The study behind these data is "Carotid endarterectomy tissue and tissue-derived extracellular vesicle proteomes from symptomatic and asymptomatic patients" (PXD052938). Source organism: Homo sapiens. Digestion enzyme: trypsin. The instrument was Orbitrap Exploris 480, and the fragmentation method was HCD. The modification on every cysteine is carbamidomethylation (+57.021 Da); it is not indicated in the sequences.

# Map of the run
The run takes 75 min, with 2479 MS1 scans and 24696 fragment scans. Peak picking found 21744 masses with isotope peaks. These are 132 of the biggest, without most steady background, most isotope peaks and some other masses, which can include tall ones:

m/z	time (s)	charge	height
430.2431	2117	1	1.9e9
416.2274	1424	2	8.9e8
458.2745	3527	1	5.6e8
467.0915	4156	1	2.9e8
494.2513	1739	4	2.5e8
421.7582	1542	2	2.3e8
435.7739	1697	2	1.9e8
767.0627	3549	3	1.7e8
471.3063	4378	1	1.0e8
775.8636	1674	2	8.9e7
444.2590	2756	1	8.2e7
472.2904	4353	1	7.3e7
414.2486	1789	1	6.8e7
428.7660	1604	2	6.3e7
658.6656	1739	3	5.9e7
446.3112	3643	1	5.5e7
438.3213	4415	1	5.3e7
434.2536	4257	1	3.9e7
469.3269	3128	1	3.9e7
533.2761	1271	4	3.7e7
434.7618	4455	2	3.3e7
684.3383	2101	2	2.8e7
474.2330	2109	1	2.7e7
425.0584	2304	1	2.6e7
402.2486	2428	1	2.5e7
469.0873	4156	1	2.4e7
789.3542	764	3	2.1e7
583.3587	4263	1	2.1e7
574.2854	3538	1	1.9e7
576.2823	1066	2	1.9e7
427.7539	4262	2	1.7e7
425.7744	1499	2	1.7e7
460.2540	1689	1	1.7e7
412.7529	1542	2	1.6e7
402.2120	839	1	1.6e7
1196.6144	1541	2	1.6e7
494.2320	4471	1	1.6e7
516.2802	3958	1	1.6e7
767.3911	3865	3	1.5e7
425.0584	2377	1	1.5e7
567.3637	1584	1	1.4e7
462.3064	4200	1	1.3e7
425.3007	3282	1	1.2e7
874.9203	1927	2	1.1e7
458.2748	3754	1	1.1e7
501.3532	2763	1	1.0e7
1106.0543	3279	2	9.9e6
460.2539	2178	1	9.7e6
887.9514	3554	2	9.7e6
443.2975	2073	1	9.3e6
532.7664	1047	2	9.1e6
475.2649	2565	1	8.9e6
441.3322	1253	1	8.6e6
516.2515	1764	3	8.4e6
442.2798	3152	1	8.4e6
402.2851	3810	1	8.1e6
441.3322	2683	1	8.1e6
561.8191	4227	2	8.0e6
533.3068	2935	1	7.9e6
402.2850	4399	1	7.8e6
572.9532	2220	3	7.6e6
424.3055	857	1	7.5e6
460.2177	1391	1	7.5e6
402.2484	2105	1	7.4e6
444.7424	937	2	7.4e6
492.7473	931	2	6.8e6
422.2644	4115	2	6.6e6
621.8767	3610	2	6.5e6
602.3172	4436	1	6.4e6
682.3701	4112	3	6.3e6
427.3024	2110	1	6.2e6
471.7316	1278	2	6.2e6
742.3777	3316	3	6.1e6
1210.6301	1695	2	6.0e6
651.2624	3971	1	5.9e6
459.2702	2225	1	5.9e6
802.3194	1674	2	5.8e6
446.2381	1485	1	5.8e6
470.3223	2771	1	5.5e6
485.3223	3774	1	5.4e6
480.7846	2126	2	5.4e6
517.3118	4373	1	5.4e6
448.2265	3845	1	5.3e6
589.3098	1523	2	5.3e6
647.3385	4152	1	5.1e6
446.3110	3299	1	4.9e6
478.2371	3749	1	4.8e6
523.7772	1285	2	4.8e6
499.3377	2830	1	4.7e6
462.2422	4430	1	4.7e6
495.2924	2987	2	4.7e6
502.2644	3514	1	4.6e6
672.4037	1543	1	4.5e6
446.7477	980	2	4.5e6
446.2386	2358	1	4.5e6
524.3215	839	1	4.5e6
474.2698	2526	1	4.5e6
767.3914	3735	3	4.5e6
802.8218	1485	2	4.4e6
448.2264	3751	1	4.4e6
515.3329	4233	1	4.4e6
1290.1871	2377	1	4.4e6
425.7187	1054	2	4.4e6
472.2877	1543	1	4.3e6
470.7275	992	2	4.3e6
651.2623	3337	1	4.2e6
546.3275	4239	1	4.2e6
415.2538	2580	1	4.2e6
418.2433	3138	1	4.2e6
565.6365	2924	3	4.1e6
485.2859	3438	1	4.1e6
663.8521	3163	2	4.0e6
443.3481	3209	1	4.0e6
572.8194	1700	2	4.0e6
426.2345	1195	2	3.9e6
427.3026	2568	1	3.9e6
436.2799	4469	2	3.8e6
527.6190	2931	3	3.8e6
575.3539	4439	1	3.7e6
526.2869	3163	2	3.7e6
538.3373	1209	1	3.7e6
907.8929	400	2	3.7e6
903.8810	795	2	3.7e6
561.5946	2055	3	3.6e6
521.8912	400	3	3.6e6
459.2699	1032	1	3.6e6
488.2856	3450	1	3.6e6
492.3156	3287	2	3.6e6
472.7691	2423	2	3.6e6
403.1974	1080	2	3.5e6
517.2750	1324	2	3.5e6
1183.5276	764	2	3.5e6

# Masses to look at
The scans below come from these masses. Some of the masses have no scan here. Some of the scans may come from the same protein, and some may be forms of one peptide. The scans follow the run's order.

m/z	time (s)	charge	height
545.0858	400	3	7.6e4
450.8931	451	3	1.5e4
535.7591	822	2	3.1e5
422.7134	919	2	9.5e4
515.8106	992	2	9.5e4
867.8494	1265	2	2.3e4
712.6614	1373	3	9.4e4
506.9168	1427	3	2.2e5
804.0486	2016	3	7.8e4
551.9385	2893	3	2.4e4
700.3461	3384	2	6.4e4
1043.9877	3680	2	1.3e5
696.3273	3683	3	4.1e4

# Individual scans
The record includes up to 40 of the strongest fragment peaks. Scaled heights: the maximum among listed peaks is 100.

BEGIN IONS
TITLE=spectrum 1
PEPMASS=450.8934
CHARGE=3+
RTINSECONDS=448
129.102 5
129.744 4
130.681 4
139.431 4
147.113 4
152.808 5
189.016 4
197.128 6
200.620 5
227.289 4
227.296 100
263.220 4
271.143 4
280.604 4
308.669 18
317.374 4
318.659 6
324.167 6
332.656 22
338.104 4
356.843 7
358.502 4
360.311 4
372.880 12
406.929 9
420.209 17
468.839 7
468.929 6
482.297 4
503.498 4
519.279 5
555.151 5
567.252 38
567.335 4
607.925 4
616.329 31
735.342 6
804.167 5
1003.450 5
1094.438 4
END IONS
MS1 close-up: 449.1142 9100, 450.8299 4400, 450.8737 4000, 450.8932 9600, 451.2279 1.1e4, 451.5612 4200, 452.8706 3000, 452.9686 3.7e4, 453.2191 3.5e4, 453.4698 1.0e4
Peptide: SVHN(+0.98)GAPAPVSGEK
How sure: 0.95
Protein: Collagen alpha-3(VI) chain (COL6A3, P12111)
Peaks accounted for: y1-H2O+ at 129.102; y1+ at 147.113; y6++ at 308.669; b3+ at 324.167; b7++ at 332.656; y4+ at 420.209; y5+ at 519.279; b6+ at 567.252; y6+ at 616.329; b8+ at 735.342

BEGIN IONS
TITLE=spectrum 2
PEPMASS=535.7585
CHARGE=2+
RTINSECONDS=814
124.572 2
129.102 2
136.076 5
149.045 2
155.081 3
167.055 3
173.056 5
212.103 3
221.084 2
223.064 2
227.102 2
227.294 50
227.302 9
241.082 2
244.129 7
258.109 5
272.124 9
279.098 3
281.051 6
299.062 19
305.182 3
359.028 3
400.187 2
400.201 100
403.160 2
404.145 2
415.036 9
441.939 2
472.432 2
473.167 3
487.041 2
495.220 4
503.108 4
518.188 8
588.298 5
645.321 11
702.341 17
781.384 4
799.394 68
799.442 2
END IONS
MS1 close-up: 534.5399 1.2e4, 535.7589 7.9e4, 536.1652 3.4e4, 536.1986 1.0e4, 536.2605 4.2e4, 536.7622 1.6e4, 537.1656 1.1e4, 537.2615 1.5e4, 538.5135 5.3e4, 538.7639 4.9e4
Peptide: DGVPGGPGETGK
How sure: 0.99
Protein: Collagen alpha-3(VI) chain (COL6A3, P12111)
Peaks accounted for: y1-H2O+ at 129.102; PG internal at 155.081; b2+ at 173.056; PGG internal at 212.103; a3+ at 244.129; b3+ at 272.124; y3+ at 305.182; y9++ at 400.201; PGGPGE internal at 495.220; y6+ at 588.298; y7+ at 645.321; y8+ at 702.341; y9-H2O+ at 781.384; y9+ at 799.394

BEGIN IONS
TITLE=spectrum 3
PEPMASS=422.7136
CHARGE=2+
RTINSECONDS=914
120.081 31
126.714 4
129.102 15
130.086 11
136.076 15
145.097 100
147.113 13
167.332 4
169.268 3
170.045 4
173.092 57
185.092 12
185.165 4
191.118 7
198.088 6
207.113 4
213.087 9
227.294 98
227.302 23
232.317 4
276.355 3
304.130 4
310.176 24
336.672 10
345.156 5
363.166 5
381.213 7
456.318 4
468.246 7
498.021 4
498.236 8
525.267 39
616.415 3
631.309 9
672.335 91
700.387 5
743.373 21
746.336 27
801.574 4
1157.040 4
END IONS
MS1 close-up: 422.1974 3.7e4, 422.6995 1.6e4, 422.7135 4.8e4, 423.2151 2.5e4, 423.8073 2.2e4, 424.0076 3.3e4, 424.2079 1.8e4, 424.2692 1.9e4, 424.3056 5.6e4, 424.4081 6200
Peptide: TAFGSAYK
How sure: 0.99
Protein: Myosin-10 (MYH10, P35580)
Peaks accounted for: immonium F at 120.081; y1-H2O+ at 129.102; y1-NH3+ at 130.086; immonium Y at 136.076; a2+ at 145.097; y1+ at 147.113; b2+ at 173.092; y2+ at 310.176; y6++ at 336.672; AFGS internal at 363.166; y3+ at 381.213; y4+ at 468.246; y5+ at 525.267; y6+ at 672.335; y7+ at 743.373

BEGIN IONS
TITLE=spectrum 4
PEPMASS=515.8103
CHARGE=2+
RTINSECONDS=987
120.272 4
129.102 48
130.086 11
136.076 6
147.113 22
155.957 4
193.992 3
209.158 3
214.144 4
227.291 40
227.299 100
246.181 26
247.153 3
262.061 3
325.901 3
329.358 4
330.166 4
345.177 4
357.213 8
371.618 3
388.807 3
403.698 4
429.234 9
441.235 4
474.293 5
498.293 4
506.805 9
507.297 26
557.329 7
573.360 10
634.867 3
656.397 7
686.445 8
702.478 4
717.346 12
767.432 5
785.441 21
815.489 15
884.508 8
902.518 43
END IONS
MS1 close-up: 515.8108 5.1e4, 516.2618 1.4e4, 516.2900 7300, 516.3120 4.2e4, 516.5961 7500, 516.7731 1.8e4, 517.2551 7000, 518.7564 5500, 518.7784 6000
Peptide: KSELVVEVK
How sure: 0.99
Protein: Cell surface glycoprotein MUC18 (MCAM, P43121)
Peaks accounted for: y1-H2O+ at 129.102; y1-NH3+ at 130.086; y1+ at 147.113; y2+ at 246.181; SEL internal at 330.166; b3+ at 345.177; y3-H2O+ at 357.213; SELV internal at 429.234; b4-NH3+ at 441.235; y4+ at 474.293; parent-H2O++ at 506.805; parent-NH3++ at 507.297; b5+ at 557.329; y5+ at 573.360; b6+ at 656.397; y6+ at 686.445; b7-H2O+ at 767.432; b7+ at 785.441; y7+ at 815.489; b8+ at 884.508; y8+ at 902.518

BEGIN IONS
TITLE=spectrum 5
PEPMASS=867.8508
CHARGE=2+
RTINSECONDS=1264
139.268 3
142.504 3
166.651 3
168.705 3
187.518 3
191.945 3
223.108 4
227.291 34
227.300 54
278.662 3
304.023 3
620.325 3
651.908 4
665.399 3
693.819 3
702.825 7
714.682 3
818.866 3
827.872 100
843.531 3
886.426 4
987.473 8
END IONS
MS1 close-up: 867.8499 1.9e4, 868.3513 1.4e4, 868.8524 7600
Peptide: no peptide assigned

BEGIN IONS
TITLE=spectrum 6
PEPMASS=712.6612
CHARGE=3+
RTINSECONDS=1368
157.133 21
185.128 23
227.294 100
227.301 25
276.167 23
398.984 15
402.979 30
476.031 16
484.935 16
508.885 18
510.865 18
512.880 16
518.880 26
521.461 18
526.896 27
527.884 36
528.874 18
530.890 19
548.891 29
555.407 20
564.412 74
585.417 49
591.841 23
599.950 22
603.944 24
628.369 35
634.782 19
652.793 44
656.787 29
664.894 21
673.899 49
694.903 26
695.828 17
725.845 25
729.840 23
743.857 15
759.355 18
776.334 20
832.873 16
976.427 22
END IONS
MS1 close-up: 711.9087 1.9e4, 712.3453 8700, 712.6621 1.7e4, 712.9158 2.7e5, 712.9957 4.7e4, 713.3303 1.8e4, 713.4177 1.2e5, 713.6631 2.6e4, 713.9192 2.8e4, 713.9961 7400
Peptide: LASAEM(+15.99)QGSELQVTM(+15.99)HDTR
How sure: 0.90
Protein: Basal cell adhesion molecule (BCAM, P50895)
Peaks accounted for: a2+ at 157.133; b2+ at 185.128; y2+ at 276.167; y13++ at 759.355; y6+ at 776.334; y14++ at 832.873; y17++ at 976.427

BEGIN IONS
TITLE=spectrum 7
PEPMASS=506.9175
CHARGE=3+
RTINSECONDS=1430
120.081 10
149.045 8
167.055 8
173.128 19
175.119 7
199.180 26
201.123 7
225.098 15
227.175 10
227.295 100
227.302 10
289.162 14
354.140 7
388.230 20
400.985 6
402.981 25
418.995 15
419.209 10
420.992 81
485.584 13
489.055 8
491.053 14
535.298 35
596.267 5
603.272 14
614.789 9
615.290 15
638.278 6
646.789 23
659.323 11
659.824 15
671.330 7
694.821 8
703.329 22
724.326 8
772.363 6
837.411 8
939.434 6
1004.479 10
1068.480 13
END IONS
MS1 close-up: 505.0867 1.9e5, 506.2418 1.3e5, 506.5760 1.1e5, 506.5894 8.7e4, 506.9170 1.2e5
Peptide: ILSHEEQM(+15.99)FVNR
How sure: 0.99
Protein: Versican core protein (VCAN, P13611)
Peaks accounted for: immonium F at 120.081; y1+ at 175.119; a2+ at 199.180; b2+ at 227.175; y2+ at 289.162; SHE internal at 354.140; y3+ at 388.230; b7++ at 419.209; parent-CH4SO+++ at 485.584; y4+ at 535.298; y9++ at 603.272; y10-CH4SO++ at 614.789; y10-NH3++ at 638.278; y10++ at 646.789; y11-CH4SO++ at 671.330; y11-NH3++ at 694.821; y11++ at 703.329; b7+ at 837.411; y7+ at 939.434; y8-CH4SO+ at 1004.479; y8+ at 1068.480

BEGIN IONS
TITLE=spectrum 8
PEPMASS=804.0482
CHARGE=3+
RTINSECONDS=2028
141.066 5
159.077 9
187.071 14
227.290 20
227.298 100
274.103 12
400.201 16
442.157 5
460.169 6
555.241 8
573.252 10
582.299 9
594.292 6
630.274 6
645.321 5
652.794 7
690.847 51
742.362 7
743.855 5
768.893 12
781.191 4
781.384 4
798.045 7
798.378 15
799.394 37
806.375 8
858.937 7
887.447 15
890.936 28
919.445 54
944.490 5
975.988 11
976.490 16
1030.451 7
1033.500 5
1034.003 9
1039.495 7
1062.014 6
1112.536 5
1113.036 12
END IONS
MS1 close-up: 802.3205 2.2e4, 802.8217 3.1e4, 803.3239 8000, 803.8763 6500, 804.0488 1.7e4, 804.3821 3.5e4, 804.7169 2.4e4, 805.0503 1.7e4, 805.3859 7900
Against scan 2, this peptide measures about 1339.62 Da heavier. Recurring here: scan 2's y7+, y9+ and y9++.
Peptide: GETGDLGPM(+15.99)GVPGRDGVPGGPGETGK
How sure: 0.90
Protein: Collagen alpha-3(VI) chain (COL6A3, P12111)
Peaks accounted for: a2+ at 159.077; b2+ at 187.071; TGD internal at 274.103; y9++ at 400.201; b5-H2O+ at 442.157; b5+ at 460.169; b6-H2O+ at 555.241; b6+ at 573.252; PGRDGV internal at 582.299; b7+ at 630.274; y7+ at 645.321; y15++ at 690.847; y17++ at 768.893; y9-H2O+ at 781.384; parent-H2O+++ at 798.045; parent-NH3+++ at 798.378; y9+ at 799.394; b17++ at 806.375; y19-CH4SO++ at 858.937; y20-CH4SO++ at 887.447; y19++ at 890.936; y20++ at 919.445; y21++ at 975.988; y21++ isotope at 976.490; b11+ at 1030.451; y22++ at 1033.500; y22++ isotope at 1034.003; y23++ at 1062.014; y24++ at 1112.536; y24++ isotope at 1113.036

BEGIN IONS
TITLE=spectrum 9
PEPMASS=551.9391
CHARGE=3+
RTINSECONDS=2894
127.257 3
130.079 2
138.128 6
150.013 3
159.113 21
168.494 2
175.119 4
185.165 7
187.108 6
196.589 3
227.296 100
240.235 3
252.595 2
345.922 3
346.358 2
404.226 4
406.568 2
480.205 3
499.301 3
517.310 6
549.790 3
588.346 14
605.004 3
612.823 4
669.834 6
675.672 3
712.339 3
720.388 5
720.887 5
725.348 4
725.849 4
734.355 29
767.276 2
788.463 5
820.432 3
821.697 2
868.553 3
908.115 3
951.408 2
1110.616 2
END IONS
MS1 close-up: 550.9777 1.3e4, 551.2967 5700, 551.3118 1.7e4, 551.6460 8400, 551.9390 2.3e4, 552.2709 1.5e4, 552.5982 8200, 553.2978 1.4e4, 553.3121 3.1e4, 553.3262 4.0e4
Peptide: SVEDAQDVSLALTQR with a sodium ion in place of a proton (+21.982 Da); the site is not settled
How sure: 0.90
Protein: Collagen alpha-3(VI) chain (COL6A3, P12111)
Peaks accounted for: a2+ at 159.113; y1+ at 175.119; b2+ at 187.108; y3+ at 404.226; y4-H2O+ at 499.301; y4+ at 517.310; y5+ at 588.346; y12++ at 669.834; y13-H2O++ at 725.348; y13-NH3++ at 725.849; y13++ at 734.355; b7+ at 767.276; y7+ at 788.463

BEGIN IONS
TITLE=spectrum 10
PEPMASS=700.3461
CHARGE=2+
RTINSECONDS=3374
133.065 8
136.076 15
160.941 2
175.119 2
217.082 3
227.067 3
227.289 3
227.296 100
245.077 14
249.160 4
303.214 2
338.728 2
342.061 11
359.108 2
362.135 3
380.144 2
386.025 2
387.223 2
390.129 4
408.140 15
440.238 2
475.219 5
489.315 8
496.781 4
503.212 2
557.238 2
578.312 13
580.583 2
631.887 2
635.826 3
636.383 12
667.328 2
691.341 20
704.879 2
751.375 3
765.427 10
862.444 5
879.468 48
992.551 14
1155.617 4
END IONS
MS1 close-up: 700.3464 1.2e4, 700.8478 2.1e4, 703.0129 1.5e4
Peptide: EDYINEFSVRK
How sure: 0.99
Protein: Complement component C9 (C9, P02748)
Peaks accounted for: immonium Y at 136.076; a2+ at 217.082; b2-H2O+ at 227.067; b2+ at 245.077; y2+ at 303.214; a3+ at 380.144; b3-H2O+ at 390.129; b3+ at 408.140; y7++ at 440.238; y4+ at 489.315; y8++ at 496.781; b4-H2O+ at 503.212; y9++ at 578.312; y10++ at 635.826; y5+ at 636.383; parent-H2O++ at 691.341; y6+ at 765.427; y7-NH3+ at 862.444; y7+ at 879.468; y8+ at 992.551; y9+ at 1155.617

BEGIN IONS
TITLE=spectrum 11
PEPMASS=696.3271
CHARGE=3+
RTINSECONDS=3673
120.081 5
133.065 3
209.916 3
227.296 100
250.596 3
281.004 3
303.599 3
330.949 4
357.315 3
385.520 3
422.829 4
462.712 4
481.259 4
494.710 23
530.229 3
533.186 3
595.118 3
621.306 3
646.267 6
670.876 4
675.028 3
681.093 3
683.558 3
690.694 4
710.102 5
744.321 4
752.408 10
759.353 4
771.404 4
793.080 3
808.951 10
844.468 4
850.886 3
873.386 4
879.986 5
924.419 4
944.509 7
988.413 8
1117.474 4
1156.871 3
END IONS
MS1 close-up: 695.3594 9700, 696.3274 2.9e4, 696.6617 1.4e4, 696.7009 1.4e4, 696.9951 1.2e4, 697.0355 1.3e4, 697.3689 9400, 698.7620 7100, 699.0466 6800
Peptide: DSNTDILLVGAPM(+15.99)YM(+15.99)GTEK
How sure: 0.90
Protein: Integrin alpha-1 (ITGA1, P56199)
Peaks accounted for: y8-CH4SO++ at 462.712; y8++ at 494.710; y9++ at 530.229; b5+ at 533.186; b6+ at 646.267; y6+ at 744.321; b7+ at 759.353; y8-CH4SO+ at 924.419; y8+ at 988.413

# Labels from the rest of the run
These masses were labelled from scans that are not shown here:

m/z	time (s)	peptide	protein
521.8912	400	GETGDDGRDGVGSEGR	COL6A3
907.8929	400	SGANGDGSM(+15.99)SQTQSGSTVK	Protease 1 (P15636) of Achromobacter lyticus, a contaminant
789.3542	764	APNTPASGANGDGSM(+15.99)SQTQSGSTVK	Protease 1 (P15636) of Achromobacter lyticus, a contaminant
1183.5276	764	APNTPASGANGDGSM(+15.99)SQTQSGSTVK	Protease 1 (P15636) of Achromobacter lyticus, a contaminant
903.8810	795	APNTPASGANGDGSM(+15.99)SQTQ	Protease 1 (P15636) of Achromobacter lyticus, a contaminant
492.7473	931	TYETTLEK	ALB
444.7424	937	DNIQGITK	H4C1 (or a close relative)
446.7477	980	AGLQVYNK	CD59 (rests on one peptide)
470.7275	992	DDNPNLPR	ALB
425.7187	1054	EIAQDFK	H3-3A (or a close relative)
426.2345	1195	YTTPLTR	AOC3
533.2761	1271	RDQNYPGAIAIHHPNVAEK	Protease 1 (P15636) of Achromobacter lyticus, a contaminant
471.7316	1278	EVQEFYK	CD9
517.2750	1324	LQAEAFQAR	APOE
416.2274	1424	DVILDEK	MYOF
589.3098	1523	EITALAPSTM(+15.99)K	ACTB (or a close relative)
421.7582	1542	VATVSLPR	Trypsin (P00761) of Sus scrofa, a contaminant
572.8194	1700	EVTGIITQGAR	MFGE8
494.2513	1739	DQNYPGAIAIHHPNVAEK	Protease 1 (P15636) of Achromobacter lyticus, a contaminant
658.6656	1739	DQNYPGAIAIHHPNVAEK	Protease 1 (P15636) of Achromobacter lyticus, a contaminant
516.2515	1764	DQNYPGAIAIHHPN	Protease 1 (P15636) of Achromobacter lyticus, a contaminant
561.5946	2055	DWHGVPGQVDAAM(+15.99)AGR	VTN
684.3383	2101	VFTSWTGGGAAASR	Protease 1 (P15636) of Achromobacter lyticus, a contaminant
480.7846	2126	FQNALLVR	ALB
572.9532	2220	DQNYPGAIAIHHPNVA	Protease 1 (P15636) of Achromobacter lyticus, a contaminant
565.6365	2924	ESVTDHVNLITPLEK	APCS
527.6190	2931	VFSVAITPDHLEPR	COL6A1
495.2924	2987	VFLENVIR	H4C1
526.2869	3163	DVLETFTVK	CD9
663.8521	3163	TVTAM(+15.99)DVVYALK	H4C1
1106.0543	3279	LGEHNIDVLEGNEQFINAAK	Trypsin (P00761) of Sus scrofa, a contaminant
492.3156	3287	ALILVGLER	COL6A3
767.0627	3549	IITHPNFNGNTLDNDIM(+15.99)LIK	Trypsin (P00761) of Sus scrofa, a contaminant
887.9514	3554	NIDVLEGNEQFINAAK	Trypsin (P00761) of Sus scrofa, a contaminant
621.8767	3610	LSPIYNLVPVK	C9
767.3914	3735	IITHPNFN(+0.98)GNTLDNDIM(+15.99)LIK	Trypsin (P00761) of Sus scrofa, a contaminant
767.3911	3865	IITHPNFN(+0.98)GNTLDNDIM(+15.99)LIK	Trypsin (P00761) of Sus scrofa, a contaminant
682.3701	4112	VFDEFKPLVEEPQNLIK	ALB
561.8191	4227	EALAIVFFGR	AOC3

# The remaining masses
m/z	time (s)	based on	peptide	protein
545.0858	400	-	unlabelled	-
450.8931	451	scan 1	SVHN(+0.98)GAPAPVSGEK	COL6A3
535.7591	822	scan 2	DGVPGGPGETGK	COL6A3
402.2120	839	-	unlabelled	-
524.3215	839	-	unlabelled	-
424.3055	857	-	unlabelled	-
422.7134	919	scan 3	TAFGSAYK	MYH10
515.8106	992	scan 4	KSELVVEVK	MCAM
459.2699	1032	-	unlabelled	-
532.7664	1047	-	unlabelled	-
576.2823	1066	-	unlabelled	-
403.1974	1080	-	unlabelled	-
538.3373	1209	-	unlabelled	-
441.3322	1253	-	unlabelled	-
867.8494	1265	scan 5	unlabelled	-
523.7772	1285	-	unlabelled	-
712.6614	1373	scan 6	LASAEM(+15.99)QGSELQVTM(+15.99)HDTR	BCAM
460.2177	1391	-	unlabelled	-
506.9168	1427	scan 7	ILSHEEQM(+15.99)FVNR	VCAN
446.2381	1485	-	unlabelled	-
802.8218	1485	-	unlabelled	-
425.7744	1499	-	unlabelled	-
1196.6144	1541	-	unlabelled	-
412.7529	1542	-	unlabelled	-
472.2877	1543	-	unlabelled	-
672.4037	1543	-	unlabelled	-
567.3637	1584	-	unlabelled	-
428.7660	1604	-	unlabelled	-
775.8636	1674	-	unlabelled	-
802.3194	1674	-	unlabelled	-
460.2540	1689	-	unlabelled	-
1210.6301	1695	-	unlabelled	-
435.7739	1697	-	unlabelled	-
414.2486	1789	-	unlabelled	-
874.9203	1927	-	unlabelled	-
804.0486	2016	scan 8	GETGDLGPM(+15.99)GVPGRDGVPGGPGETGK	COL6A3
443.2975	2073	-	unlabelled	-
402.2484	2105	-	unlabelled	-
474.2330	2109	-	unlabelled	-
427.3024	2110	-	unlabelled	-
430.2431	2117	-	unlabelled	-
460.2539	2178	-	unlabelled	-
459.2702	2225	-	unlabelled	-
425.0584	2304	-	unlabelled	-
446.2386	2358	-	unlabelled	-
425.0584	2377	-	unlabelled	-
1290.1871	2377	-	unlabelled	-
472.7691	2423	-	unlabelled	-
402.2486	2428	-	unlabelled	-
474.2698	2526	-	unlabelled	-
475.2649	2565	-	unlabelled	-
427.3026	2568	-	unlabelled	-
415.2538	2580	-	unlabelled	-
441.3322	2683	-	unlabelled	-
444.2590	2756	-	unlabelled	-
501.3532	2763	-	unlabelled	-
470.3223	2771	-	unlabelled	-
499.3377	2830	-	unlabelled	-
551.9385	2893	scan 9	SVEDAQDVSLALTQR + a sodium ion in place of a proton (+21.982 Da) (site open)	COL6A3
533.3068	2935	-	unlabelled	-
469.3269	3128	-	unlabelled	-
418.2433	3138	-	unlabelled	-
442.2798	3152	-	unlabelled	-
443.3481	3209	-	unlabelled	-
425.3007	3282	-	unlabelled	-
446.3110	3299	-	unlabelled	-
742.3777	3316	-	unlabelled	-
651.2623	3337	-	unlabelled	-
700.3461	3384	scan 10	EDYINEFSVRK	C9
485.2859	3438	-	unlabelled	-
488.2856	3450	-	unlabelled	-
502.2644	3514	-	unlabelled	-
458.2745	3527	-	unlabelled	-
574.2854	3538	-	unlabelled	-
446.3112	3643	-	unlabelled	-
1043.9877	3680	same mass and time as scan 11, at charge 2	DSNTDILLVGAPM(+15.99)YM(+15.99)GTEK	ITGA1
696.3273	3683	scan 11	DSNTDILLVGAPM(+15.99)YM(+15.99)GTEK	ITGA1
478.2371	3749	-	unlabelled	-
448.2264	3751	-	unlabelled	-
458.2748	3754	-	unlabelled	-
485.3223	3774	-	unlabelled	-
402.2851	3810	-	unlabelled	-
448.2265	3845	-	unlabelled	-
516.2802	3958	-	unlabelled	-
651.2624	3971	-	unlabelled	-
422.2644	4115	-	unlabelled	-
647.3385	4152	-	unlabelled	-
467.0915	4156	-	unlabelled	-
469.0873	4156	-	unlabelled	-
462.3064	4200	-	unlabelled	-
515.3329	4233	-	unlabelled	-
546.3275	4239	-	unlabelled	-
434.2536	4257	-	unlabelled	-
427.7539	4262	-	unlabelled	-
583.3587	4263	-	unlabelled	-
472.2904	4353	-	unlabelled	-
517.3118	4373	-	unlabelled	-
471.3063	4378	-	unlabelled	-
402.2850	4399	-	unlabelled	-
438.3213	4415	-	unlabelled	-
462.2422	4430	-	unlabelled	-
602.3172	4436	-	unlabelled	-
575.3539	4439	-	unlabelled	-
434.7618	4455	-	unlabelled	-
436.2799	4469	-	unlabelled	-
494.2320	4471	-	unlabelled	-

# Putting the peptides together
- Scans 1, 2, 8 and 9: 4 peptides of Collagen alpha-3(VI) chain (COL6A3, P12111). These scans cover residues 1015-1028, 1755-1769 and 2171-2196 of its 3177 residues.